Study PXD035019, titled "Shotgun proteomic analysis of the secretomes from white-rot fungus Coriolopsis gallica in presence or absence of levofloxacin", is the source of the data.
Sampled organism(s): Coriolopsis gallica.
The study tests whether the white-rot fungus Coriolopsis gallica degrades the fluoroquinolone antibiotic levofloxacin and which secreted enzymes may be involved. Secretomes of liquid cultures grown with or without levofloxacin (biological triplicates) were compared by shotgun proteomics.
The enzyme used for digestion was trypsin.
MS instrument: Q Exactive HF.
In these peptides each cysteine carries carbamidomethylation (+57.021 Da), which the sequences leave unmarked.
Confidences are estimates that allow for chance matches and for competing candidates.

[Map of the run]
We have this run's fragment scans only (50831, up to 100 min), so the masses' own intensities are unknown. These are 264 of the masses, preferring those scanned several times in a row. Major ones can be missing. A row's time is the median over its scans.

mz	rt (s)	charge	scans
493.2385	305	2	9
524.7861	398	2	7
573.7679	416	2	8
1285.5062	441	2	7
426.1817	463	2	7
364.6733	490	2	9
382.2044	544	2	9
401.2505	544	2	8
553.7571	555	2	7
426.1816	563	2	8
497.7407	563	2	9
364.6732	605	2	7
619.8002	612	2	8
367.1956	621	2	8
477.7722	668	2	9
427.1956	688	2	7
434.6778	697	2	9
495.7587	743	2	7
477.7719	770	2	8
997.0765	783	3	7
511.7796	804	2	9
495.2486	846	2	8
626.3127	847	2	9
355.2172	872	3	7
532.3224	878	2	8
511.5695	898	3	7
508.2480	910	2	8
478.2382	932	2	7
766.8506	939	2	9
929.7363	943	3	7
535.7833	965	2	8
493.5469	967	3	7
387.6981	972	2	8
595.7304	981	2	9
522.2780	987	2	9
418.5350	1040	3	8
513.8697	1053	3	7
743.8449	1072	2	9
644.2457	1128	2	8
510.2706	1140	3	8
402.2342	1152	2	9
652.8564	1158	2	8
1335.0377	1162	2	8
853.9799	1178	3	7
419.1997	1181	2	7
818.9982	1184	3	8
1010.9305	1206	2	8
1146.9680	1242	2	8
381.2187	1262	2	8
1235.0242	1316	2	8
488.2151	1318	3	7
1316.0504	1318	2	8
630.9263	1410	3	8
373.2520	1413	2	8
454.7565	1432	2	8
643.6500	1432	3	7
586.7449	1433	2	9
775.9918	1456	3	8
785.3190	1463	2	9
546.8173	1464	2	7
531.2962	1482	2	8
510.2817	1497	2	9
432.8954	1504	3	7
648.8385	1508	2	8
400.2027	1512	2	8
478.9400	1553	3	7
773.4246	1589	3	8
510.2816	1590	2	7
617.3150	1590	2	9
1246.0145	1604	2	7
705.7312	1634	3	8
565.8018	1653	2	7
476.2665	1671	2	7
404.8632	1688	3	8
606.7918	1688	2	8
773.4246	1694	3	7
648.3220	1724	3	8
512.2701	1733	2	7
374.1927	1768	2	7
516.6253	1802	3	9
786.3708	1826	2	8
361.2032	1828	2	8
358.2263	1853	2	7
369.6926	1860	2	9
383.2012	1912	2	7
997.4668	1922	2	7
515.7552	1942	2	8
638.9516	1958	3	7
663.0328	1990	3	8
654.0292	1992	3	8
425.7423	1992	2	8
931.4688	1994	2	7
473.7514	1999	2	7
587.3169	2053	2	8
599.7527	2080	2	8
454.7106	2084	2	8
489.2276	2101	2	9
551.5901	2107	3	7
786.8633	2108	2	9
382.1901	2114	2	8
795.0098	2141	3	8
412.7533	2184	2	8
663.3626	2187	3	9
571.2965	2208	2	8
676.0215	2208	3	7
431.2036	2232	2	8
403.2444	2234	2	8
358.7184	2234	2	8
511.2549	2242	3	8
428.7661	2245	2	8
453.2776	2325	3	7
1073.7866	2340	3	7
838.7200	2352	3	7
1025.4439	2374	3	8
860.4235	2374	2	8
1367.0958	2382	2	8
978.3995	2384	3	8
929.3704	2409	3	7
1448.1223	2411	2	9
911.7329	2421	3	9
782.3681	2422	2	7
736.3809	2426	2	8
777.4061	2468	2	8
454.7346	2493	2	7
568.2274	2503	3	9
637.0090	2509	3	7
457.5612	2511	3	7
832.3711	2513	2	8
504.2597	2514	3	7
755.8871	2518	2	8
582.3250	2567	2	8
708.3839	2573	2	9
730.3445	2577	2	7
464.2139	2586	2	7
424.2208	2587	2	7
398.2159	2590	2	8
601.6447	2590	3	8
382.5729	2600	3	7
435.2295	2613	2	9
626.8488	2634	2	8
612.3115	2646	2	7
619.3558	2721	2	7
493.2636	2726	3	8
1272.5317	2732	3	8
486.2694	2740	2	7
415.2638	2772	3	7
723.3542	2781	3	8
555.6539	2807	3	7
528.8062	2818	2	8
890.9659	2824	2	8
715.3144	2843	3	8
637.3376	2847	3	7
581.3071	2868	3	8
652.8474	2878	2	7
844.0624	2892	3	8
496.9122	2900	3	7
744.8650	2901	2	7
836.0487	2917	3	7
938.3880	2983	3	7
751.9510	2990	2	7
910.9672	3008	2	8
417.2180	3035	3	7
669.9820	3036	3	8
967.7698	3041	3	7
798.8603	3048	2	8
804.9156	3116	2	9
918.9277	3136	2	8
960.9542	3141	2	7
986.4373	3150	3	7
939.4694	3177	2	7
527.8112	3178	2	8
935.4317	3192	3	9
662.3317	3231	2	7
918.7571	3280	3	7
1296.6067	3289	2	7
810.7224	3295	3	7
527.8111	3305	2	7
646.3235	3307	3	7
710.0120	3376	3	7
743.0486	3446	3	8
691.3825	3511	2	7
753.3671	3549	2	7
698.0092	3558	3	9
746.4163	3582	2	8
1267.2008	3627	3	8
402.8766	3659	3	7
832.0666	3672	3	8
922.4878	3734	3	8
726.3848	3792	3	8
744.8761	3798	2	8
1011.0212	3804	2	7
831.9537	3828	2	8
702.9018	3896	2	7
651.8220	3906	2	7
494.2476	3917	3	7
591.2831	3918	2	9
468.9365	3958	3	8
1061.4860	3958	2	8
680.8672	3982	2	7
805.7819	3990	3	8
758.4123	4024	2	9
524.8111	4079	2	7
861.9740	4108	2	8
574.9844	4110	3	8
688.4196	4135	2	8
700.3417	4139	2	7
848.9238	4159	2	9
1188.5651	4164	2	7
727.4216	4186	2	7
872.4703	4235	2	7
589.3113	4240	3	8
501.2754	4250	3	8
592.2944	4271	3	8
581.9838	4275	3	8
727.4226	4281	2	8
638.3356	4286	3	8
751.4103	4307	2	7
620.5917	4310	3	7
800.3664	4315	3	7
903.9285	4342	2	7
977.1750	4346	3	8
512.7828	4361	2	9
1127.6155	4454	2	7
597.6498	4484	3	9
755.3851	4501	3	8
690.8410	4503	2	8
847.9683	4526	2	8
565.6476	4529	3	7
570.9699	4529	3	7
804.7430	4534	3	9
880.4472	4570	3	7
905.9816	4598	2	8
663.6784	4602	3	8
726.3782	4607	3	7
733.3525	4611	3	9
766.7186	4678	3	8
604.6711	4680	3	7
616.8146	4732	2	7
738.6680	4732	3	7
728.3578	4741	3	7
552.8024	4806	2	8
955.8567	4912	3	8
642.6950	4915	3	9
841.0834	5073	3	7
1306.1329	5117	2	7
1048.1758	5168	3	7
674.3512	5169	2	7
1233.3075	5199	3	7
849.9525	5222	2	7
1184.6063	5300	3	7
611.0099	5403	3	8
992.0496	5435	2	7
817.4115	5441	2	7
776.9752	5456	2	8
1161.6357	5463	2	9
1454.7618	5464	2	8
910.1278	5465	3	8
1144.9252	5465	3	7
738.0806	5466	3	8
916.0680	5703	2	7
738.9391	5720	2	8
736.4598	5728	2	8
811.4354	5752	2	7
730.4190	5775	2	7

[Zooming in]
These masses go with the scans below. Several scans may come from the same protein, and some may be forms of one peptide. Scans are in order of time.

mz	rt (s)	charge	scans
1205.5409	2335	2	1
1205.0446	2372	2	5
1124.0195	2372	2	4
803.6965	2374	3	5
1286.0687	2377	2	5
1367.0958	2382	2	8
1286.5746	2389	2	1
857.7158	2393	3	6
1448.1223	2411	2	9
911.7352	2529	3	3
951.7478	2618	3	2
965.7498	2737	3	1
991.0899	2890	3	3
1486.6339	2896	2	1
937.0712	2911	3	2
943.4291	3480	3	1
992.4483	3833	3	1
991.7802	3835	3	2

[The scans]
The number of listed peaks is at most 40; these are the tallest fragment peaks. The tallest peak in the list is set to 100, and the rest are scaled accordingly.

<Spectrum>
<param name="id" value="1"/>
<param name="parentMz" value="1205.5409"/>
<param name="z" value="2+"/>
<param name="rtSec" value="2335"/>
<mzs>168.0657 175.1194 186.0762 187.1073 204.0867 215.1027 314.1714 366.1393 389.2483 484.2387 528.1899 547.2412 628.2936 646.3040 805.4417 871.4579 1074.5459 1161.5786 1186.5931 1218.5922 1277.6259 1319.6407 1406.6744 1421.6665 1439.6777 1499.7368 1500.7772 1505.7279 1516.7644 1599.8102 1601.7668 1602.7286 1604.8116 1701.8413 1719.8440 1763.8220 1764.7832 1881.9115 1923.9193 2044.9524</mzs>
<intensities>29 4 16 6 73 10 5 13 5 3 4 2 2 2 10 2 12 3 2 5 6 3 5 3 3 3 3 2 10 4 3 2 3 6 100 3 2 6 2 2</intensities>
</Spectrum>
Annotated peaks: 168.07 is oxonium HexNAc-2H2O, 175.12 is y1, 186.08 is oxonium HexNAc-H2O, 187.11 is a2, 204.09 is oxonium HexNAc, 215.10 is b2, 314.17 is b3, 366.14 is oxonium HexHexNAc, 389.25 is y3, 484.24 is b5-H2O, 528.19 is oxonium Hex2HexNAc, 628.29 is b7-H2O, 646.30 is b7, 871.46 is y8, 1516.76 is Y0, 1719.84 is Y1
Candidates, best first:
  DVVSTGSPGDN[+892.3172]VTIR selected as M+1 [very likely, 90%]
Protein: a variant or close relative of laccase (lcc1, A0A1X9J0N4, Coriolopsis gallica)

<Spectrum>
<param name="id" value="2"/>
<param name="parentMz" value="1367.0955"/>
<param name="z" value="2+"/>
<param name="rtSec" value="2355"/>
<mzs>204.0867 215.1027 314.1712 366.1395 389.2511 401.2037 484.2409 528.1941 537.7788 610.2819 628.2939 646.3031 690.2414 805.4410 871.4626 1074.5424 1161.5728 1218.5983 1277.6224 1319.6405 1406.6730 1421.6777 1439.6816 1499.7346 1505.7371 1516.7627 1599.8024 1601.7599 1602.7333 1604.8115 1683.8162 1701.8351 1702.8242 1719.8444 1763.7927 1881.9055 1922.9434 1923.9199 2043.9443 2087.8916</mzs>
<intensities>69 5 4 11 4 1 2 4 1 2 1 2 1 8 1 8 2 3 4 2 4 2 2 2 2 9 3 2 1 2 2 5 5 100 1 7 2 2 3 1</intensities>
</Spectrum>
Annotated peaks: 204.09 is oxonium HexNAc, 215.10 is b2, 314.17 is b3, 366.14 is oxonium HexHexNAc, 389.25 is y3, 401.20 is b4, 484.24 is b5-H2O, 528.19 is oxonium Hex2HexNAc, 628.29 is b7-H2O, 646.30 is b7, 871.46 is y8, 1516.76 is Y0, 1719.84 is Y1
Candidates, best first:
  DVVSTGSPGDN[+1216.4229]VTIR [very likely, 90%]
Protein: a variant or close relative of laccase (lcc1, A0A1X9J0N4, Coriolopsis gallica)

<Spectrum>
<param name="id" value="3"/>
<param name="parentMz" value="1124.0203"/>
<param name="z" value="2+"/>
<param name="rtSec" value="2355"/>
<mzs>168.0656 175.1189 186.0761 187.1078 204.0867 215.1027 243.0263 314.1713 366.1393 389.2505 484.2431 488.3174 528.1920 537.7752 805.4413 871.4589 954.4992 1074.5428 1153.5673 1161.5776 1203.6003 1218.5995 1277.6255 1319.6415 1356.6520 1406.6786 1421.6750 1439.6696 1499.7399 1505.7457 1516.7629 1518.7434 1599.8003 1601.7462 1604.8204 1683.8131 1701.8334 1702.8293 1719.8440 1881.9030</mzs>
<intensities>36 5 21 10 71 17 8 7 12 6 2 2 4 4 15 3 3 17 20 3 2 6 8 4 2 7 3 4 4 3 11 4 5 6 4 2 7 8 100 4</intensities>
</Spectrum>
Annotated peaks: 168.07 is oxonium HexNAc-2H2O, 175.12 is y1, 186.08 is oxonium HexNAc-H2O, 187.11 is a2, 204.09 is oxonium HexNAc, 215.10 is b2, 314.17 is b3, 366.14 is oxonium HexHexNAc, 389.25 is y3, 484.24 is b5-H2O, 488.32 is y4, 528.19 is oxonium Hex2HexNAc, 871.46 is y8, 1203.60 is y12, 1516.76 is Y0, 1719.84 is Y1
Candidates, best first:
  DVVSTGSPGDN[+730.2644]VTIR [very likely, 90%]
Protein: a variant or close relative of laccase (lcc1, A0A1X9J0N4, Coriolopsis gallica)

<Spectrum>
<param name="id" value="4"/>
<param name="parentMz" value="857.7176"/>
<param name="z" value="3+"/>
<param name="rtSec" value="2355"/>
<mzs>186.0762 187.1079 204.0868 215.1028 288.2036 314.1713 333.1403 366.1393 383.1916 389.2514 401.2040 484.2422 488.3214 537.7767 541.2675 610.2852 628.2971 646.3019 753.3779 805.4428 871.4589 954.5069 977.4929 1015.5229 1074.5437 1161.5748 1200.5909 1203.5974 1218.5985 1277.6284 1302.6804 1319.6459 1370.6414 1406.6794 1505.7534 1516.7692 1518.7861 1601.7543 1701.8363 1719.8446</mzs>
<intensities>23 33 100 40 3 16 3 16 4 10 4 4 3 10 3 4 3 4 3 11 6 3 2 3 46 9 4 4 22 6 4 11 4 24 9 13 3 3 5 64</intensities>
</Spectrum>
Annotated peaks: 186.08 is oxonium HexNAc-H2O, 187.11 is a2, 204.09 is oxonium HexNAc, 215.10 is b2, 288.20 is y2, 314.17 is b3, 333.14 is int STGS, 366.14 is oxonium HexHexNAc, 383.19 is b4-H2O, 389.25 is y3, 401.20 is b4, 484.24 is b5-H2O, 488.32 is y4, 541.27 is b6-H2O, 628.30 is b7-H2O, 646.30 is b7, 871.46 is y8, 1015.52 is y10, 1203.60 is y12, 1516.77 is Y0, 1719.84 is Y1
Candidates, best first:
  DVVSTGSPGDN[+1054.3700]VTIR [very likely, 90%]
Protein: a variant or close relative of laccase (lcc1, A0A1X9J0N4, Coriolopsis gallica)

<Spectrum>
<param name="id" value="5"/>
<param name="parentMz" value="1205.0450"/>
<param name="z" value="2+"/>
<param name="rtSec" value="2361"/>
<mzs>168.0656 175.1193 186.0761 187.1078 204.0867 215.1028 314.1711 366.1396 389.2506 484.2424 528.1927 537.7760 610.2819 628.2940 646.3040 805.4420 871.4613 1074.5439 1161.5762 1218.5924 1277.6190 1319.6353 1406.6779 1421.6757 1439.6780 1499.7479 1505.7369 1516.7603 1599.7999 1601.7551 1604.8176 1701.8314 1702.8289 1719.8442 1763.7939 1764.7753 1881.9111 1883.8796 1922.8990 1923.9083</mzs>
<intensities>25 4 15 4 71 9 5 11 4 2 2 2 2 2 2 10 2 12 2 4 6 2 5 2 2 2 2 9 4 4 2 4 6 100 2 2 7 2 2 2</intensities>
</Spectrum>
Annotated peaks: 168.07 is oxonium HexNAc-2H2O, 175.12 is y1, 186.08 is oxonium HexNAc-H2O, 187.11 is a2, 204.09 is oxonium HexNAc, 215.10 is b2, 314.17 is b3, 366.14 is oxonium HexHexNAc, 389.25 is y3, 484.24 is b5-H2O, 528.19 is oxonium Hex2HexNAc, 628.29 is b7-H2O, 646.30 is b7, 871.46 is y8, 1516.76 is Y0, 1719.84 is Y1
Candidates, best first:
  DVVSTGSPGDN[+892.3172]VTIR [very likely, 90%]
Protein: a variant or close relative of laccase (lcc1, A0A1X9J0N4, Coriolopsis gallica)

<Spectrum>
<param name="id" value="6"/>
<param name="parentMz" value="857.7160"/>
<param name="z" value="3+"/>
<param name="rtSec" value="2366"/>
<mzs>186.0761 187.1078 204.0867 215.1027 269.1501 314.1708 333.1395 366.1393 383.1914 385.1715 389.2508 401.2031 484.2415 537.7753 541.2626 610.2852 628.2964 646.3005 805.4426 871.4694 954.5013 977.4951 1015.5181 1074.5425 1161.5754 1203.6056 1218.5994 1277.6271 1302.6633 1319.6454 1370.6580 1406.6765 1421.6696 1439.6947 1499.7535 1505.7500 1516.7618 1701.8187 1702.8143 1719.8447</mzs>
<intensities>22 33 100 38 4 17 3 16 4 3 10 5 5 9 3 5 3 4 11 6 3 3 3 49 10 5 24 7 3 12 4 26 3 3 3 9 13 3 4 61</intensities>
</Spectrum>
Annotated peaks: 186.08 is oxonium HexNAc-H2O, 187.11 is a2, 204.09 is oxonium HexNAc, 215.10 is b2, 314.17 is b3, 333.14 is int STGS, 366.14 is oxonium HexHexNAc, 383.19 is b4-H2O, 389.25 is y3, 401.20 is b4, 484.24 is b5-H2O, 541.26 is b6-H2O, 628.30 is b7-H2O, 646.30 is b7, 871.47 is y8, 1015.52 is y10, 1203.61 is y12, 1302.66 is y13, 1516.76 is Y0, 1719.84 is Y1
Candidates, best first:
  DVVSTGSPGDN[+1054.3700]VTIR [very likely, 90%]
Protein: a variant or close relative of laccase (lcc1, A0A1X9J0N4, Coriolopsis gallica)

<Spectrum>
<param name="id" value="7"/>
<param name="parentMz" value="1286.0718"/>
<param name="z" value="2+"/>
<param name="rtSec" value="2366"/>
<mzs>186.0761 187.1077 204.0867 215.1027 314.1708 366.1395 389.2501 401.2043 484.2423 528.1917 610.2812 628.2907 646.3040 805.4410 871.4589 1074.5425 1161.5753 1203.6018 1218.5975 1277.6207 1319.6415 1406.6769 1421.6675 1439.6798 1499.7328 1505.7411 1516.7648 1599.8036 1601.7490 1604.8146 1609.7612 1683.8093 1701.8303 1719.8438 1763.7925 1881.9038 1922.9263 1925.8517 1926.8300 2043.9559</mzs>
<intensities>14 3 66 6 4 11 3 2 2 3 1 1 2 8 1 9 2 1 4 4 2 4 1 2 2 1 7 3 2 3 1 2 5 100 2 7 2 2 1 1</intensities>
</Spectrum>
Annotated peaks: 186.08 is oxonium HexNAc-H2O, 187.11 is a2, 204.09 is oxonium HexNAc, 215.10 is b2, 314.17 is b3, 366.14 is oxonium HexHexNAc, 389.25 is y3, 401.20 is b4, 484.24 is b5-H2O, 528.19 is oxonium Hex2HexNAc, 628.29 is b7-H2O, 646.30 is b7, 871.46 is y8, 1203.60 is y12, 1516.76 is Y0, 1719.84 is Y1, 1922.93 is Y2
Candidates, best first:
  DVVSTGSPGDN[+1054.3700]VTIR [very likely, 90%]
Protein: a variant or close relative of laccase (lcc1, A0A1X9J0N4, Coriolopsis gallica)

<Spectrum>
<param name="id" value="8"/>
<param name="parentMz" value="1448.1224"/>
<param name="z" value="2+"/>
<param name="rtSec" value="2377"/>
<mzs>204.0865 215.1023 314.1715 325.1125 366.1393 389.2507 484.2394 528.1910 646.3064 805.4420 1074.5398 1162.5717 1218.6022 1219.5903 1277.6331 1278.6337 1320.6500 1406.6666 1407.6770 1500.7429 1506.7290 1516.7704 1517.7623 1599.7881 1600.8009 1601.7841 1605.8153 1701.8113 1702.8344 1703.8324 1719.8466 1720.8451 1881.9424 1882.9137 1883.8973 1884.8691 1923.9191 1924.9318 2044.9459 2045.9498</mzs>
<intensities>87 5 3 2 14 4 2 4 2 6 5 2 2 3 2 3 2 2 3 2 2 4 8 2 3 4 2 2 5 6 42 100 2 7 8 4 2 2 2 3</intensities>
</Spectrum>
Annotated peaks: 204.09 is oxonium HexNAc, 215.10 is b2, 314.17 is b3, 366.14 is oxonium HexHexNAc, 389.25 is y3, 484.24 is b5-H2O, 528.19 is oxonium Hex2HexNAc, 646.31 is b7, 1516.77 is Y0, 1517.76 is Y0+i, 1719.85 is Y1
Candidates, best first:
  DVVSTGSPGDN[+1378.4757]VTIR [very likely, 90%]
Protein: a variant or close relative of laccase (lcc1, A0A1X9J0N4, Coriolopsis gallica)

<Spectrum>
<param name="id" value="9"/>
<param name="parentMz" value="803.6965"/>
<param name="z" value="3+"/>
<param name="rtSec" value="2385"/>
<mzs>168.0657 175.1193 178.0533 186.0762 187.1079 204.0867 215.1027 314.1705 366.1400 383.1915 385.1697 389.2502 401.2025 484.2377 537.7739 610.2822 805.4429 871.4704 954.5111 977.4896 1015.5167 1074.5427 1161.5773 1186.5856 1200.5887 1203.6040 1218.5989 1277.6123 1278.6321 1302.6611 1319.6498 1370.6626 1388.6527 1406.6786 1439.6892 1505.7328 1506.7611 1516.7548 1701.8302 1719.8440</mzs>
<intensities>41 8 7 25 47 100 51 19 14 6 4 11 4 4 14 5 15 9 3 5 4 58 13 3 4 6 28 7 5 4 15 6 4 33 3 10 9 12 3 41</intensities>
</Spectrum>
Annotated peaks: 168.07 is oxonium HexNAc-2H2O, 175.12 is y1, 186.08 is oxonium HexNAc-H2O, 187.11 is a2, 204.09 is oxonium HexNAc, 215.10 is b2, 314.17 is b3, 366.14 is oxonium HexHexNAc, 383.19 is b4-H2O, 389.25 is y3, 401.20 is b4, 484.24 is b5-H2O, 871.47 is y8, 1015.52 is y10, 1203.60 is y12, 1302.66 is y13, 1516.75 is Y0, 1719.84 is Y1
Candidates, best first:
  DVVSTGSPGDN[+892.3172]VTIR [very likely, 90%]
Protein: a variant or close relative of laccase (lcc1, A0A1X9J0N4, Coriolopsis gallica)

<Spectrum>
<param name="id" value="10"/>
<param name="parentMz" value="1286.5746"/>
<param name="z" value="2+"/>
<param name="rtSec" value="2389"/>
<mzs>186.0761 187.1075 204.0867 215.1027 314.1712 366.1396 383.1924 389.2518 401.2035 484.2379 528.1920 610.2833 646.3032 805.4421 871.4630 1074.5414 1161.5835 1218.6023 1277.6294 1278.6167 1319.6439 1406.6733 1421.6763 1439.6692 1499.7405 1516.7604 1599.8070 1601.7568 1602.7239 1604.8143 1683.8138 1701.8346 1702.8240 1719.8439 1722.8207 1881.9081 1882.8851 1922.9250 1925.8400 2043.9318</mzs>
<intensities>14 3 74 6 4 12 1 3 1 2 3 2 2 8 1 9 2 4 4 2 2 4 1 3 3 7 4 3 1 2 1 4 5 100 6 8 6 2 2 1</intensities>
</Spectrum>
Annotated peaks: 186.08 is oxonium HexNAc-H2O, 187.11 is a2, 204.09 is oxonium HexNAc, 215.10 is b2, 314.17 is b3, 366.14 is oxonium HexHexNAc, 383.19 is b4-H2O, 389.25 is y3, 401.20 is b4, 484.24 is b5-H2O, 528.19 is oxonium Hex2HexNAc, 646.30 is b7, 871.46 is y8, 1516.76 is Y0, 1719.84 is Y1, 1922.93 is Y2
Candidates, best first:
  DVVSTGSPGDN[+1054.3700]VTIR selected as M+1 [very likely, 90%]
Protein: a variant or close relative of laccase (lcc1, A0A1X9J0N4, Coriolopsis gallica)

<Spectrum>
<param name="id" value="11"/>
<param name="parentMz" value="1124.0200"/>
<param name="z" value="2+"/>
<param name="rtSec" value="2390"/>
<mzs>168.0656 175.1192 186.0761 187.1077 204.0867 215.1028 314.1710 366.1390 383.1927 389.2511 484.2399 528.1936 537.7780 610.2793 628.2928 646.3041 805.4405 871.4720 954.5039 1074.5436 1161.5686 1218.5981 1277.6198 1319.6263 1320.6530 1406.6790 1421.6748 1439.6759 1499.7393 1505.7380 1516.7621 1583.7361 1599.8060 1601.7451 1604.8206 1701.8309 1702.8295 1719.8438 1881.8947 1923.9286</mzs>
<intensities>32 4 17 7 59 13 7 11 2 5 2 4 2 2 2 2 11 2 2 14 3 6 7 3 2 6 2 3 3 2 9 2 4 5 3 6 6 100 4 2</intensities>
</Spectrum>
Annotated peaks: 168.07 is oxonium HexNAc-2H2O, 175.12 is y1, 186.08 is oxonium HexNAc-H2O, 187.11 is a2, 204.09 is oxonium HexNAc, 215.10 is b2, 314.17 is b3, 366.14 is oxonium HexHexNAc, 383.19 is b4-H2O, 389.25 is y3, 484.24 is b5-H2O, 528.19 is oxonium Hex2HexNAc, 628.29 is b7-H2O, 646.30 is b7, 871.47 is y8, 1516.76 is Y0, 1719.84 is Y1
Candidates, best first:
  DVVSTGSPGDN[+730.2644]VTIR [very likely, 90%]
Protein: a variant or close relative of laccase (lcc1, A0A1X9J0N4, Coriolopsis gallica)

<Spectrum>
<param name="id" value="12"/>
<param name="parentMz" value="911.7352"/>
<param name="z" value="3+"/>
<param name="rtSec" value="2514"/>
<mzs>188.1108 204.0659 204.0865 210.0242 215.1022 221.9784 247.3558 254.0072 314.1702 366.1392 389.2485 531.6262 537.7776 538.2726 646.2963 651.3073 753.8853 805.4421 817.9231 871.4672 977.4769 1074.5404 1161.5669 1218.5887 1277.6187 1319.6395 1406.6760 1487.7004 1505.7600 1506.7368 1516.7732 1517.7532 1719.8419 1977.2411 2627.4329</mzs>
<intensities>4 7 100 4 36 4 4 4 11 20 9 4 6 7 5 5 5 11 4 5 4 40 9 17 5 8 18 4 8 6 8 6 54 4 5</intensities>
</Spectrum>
Annotated peaks: 204.09 is oxonium HexNAc, 215.10 is b2, 314.17 is b3, 366.14 is oxonium HexHexNAc, 389.25 is y3, 646.30 is b7, 871.47 is y8, 1516.77 is Y0, 1517.75 is Y0+i, 1719.84 is Y1
Candidates, best first:
  DVVSTGSPGDN[+1216.4229]VTIR [very likely, 90%]
Protein: a variant or close relative of laccase (lcc1, A0A1X9J0N4, Coriolopsis gallica)

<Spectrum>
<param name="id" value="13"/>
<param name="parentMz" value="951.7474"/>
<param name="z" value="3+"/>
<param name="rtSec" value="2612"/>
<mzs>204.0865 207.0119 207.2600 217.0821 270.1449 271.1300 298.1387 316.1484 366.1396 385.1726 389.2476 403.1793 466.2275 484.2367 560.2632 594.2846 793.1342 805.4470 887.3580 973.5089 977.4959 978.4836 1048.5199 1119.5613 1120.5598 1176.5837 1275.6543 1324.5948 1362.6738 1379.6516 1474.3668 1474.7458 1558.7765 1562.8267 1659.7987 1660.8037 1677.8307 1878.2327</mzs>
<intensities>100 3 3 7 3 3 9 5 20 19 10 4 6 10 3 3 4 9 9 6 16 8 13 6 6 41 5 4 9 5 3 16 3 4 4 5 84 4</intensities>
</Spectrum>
Annotated peaks: 204.09 is oxonium HexNAc, 217.08 is b2, 298.14 is b3-H2O, 316.15 is b3, 366.14 is oxonium HexHexNAc, 385.17 is b4-H2O, 389.25 is y3, 403.18 is b4, 484.24 is b5-H2O, 973.51 is y10, 1474.75 is Y0, 1677.83 is Y1
Candidates, best first:
  DTVSVGAAGDN[+1378.4757]VTIR [very likely, 90%]
Protein: laccase (Lac2, C5IXN8, Coriolopsis gallica)

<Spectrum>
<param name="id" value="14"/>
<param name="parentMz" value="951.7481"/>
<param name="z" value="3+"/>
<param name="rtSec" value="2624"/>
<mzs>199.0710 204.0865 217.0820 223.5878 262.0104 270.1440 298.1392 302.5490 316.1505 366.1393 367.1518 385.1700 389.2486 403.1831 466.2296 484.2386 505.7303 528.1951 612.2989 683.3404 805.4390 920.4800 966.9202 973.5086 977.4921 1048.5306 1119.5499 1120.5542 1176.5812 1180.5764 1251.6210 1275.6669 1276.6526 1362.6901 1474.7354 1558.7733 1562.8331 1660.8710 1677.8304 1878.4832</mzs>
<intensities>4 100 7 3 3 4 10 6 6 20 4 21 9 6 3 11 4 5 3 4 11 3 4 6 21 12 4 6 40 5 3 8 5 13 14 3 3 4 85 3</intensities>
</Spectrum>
Annotated peaks: -
Candidates, best first: no reliable match

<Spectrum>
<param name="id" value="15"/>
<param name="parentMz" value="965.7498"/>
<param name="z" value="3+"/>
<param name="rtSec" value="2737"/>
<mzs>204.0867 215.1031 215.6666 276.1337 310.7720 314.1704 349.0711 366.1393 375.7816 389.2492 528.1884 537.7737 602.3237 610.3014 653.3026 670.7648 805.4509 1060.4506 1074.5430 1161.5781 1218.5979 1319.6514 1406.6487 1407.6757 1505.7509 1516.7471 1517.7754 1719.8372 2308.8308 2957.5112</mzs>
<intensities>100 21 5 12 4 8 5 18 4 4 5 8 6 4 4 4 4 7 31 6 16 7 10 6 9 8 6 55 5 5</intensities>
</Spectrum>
Annotated peaks: 204.09 is oxonium HexNAc, 215.10 is b2, 314.17 is b3, 366.14 is oxonium HexHexNAc, 389.25 is y3, 528.19 is oxonium Hex2HexNAc, 602.32 is y12^2, 1516.75 is Y0, 1517.78 is Y0+i, 1719.84 is Y1
Candidates, best first:
  DVVSTGSPGDN[+1378.4757]VTIR [very likely, 90%]
Protein: a variant or close relative of laccase (lcc1, A0A1X9J0N4, Coriolopsis gallica)

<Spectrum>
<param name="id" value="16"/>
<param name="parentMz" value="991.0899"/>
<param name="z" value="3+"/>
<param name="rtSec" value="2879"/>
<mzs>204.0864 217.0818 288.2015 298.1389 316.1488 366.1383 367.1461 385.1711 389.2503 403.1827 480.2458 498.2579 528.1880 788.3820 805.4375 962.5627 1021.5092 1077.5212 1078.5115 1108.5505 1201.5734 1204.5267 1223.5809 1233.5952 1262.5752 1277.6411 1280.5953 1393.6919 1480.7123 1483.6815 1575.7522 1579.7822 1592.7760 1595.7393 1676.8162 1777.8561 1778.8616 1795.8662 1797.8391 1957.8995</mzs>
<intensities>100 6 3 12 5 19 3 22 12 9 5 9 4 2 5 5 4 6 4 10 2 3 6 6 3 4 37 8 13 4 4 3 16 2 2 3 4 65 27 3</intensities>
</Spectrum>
Annotated peaks: 204.09 is oxonium HexNAc, 217.08 is b2, 288.20 is y2, 298.14 is b3-H2O, 316.15 is b3, 366.14 is oxonium HexHexNAc, 367.15 is oxonium HexHexNAc+i, 385.17 is b4-H2O, 389.25 is y3, 403.18 is b4, 498.26 is b5-H2O, 528.19 is oxonium Hex2HexNAc, 1077.52 is y10, 1078.51 is y10+i, 1204.53 is b12, 1277.64 is y12, 1592.78 is Y0, 1795.87 is Y1
Candidates, best first:
  DTVSIGDSTDN[+1378.4757]VTIR [very likely, 90%]
Protein: laccase (lcc1, Q9P8G4, Coriolopsis gallica)

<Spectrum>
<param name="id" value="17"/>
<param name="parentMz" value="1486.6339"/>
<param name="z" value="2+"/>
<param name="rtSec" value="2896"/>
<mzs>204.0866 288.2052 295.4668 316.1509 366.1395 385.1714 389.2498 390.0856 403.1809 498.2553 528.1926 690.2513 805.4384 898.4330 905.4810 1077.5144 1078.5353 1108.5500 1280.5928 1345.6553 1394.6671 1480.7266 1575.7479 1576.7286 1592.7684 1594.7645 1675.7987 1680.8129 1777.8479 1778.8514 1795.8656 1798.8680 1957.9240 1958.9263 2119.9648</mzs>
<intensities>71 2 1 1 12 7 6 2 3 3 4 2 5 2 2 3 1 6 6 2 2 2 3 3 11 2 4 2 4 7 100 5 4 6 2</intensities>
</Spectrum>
Annotated peaks: 204.09 is oxonium HexNAc, 288.21 is y2, 316.15 is b3, 366.14 is oxonium HexHexNAc, 385.17 is b4-H2O, 389.25 is y3, 403.18 is b4, 498.26 is b5-H2O, 528.19 is oxonium Hex2HexNAc, 898.43 is Y1^2, 905.48 is y8, 1077.51 is y10, 1078.54 is y10+i, 1592.77 is Y0, 1795.87 is Y1
Candidates, best first:
  DTVSIGDSTDN[+1378.4757]VTIR selected as M+1 [very likely, 90%]
Protein: laccase (lcc1, Q9P8G4, Coriolopsis gallica)

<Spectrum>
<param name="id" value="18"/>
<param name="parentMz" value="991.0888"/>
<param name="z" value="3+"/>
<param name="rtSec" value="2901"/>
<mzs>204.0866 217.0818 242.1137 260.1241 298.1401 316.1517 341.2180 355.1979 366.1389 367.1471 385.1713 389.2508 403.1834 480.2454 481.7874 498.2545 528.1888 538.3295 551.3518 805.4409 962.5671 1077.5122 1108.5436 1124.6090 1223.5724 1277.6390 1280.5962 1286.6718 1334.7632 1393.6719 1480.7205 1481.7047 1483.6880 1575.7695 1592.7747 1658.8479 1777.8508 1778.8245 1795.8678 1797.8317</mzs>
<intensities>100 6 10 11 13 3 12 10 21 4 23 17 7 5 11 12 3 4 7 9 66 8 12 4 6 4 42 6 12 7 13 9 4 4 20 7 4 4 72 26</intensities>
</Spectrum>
Annotated peaks: 204.09 is oxonium HexNAc, 217.08 is b2, 298.14 is b3-H2O, 316.15 is b3, 366.14 is oxonium HexHexNAc, 367.15 is oxonium HexHexNAc+i, 385.17 is b4-H2O, 389.25 is y3, 403.18 is b4, 498.25 is b5-H2O, 528.19 is oxonium Hex2HexNAc, 1077.51 is y10, 1277.64 is y12, 1592.77 is Y0, 1795.87 is Y1
Candidates, best first:
  DTVSIGDSTDN[+1378.4757]VTIR [very likely, 90%]
Protein: laccase (lcc1, Q9P8G4, Coriolopsis gallica)

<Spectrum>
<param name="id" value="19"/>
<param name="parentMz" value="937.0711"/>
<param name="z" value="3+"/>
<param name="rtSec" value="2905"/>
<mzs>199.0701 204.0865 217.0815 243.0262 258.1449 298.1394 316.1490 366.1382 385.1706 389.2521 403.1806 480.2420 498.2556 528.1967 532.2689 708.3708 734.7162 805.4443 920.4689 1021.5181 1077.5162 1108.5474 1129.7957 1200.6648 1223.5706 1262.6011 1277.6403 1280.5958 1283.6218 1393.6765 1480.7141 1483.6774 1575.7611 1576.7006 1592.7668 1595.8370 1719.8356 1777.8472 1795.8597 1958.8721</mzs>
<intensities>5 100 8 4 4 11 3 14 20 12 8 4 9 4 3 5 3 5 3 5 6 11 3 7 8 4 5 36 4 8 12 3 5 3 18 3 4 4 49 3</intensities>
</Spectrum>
Annotated peaks: 199.07 is b2-H2O, 204.09 is oxonium HexNAc, 217.08 is b2, 258.14 is int SIG, 298.14 is b3-H2O, 316.15 is b3, 366.14 is oxonium HexHexNAc, 385.17 is b4-H2O, 389.25 is y3, 403.18 is b4, 498.26 is b5-H2O, 528.20 is oxonium Hex2HexNAc, 1077.52 is y10, 1277.64 is y12, 1592.77 is Y0, 1795.86 is Y1
Candidates, best first:
  DTVSIGDSTDN[+1216.4229]VTIR [very likely, 90%]
Protein: laccase (lcc1, Q9P8G4, Coriolopsis gallica)

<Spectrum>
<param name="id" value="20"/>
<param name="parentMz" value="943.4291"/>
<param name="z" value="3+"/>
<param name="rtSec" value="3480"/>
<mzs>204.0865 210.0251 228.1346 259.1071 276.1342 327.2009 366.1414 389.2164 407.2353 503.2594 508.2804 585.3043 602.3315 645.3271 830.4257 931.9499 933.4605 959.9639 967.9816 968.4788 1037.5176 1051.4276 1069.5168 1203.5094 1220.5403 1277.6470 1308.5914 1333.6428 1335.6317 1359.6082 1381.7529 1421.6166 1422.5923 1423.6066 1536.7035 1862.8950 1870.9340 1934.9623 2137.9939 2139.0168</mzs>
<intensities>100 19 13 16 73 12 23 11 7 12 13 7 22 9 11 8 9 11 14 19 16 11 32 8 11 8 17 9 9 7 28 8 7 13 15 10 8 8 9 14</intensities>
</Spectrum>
Annotated peaks: -
Candidates, best first: no peptide assigned

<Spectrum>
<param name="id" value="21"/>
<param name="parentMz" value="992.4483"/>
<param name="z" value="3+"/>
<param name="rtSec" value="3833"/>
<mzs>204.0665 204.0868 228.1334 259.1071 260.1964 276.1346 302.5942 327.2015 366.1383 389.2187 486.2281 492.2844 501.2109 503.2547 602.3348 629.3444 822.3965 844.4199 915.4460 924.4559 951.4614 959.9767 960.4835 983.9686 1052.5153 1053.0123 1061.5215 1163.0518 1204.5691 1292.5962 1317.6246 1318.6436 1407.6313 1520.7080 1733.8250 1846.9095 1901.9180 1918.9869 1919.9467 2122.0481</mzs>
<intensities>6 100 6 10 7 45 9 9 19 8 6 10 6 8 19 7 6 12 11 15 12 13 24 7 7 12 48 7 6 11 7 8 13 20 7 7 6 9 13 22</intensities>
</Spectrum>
Annotated peaks: -
Candidates, best first: unassigned

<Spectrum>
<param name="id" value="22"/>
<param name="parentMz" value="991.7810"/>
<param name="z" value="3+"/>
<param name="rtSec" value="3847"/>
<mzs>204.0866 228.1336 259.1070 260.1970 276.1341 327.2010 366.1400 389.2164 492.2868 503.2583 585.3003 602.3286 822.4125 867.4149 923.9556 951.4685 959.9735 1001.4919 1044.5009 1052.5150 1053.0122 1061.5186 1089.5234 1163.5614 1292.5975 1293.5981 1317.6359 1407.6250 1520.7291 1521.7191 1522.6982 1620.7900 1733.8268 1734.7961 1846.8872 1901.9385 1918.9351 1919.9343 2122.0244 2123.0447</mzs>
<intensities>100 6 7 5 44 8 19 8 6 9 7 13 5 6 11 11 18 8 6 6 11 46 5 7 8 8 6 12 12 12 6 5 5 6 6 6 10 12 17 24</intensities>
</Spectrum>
Annotated peaks: 204.09 is oxonium HexNAc, 228.13 is int LN, 259.11 is b2-NH3, 260.20 is y2, 276.13 is b2, 327.20 is int LNV, 366.14 is oxonium HexHexNAc, 389.22 is b3, 492.29 is y4, 503.26 is b4, 585.30 is b5-NH3, 602.33 is b5, 822.41 is y14^2, 959.97 is Y0^2, 1061.52 is Y1^2, 1089.52 is y9, 1317.64 is y11, 1918.94 is Y0, 1919.93 is Y0+i, 2122.02 is Y1, 2123.04 is Y1+i
Candidates, best first:
  FQLNVIDNMTNHTMLK with an N-glycan of composition HexNAc2Hex4 (+1054.370 Da) (unlocalised) [very likely, 90%]
Protein: laccase (lcc1, A0A1X9J0N4, Coriolopsis gallica)

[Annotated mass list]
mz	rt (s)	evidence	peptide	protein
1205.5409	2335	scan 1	DVVSTGSPGDN[+892.3172]VTIR selected as M+1	a variant or close relative of lcc1
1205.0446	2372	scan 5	DVVSTGSPGDN[+892.3172]VTIR	a variant or close relative of lcc1
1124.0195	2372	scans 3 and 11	DVVSTGSPGDN[+730.2644]VTIR	a variant or close relative of lcc1
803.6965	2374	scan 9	DVVSTGSPGDN[+892.3172]VTIR	a variant or close relative of lcc1
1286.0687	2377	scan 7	DVVSTGSPGDN[+1054.3700]VTIR	a variant or close relative of lcc1
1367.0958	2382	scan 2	DVVSTGSPGDN[+1216.4229]VTIR	a variant or close relative of lcc1
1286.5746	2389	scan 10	DVVSTGSPGDN[+1054.3700]VTIR selected as M+1	a variant or close relative of lcc1
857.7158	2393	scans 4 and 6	DVVSTGSPGDN[+1054.3700]VTIR	a variant or close relative of lcc1
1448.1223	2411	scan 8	DVVSTGSPGDN[+1378.4757]VTIR	a variant or close relative of lcc1
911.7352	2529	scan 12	DVVSTGSPGDN[+1216.4229]VTIR	a variant or close relative of lcc1
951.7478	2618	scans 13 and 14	DTVSVGAAGDN[+1378.4757]VTIR	Lac2
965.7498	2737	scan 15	DVVSTGSPGDN[+1378.4757]VTIR	a variant or close relative of lcc1
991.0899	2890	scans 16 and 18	DTVSIGDSTDN[+1378.4757]VTIR	lcc1
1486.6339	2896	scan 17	DTVSIGDSTDN[+1378.4757]VTIR selected as M+1	lcc1
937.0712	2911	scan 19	DTVSIGDSTDN[+1216.4229]VTIR	lcc1
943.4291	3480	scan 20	unlabelled	-
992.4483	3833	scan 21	unlabelled	-
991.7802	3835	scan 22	FQLNVIDNMTNHTMLK, carrying an N-glycan of composition HexNAc2Hex4 (+1054.370 Da) at an undetermined site	lcc1

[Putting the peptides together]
- Scans 1, 2, 3, 4, 5, 6, 7, 8, 9, 10, 11, 12, 15 and 22: 2 peptides of laccase (lcc1, A0A1X9J0N4, Coriolopsis gallica) or of its close relatives.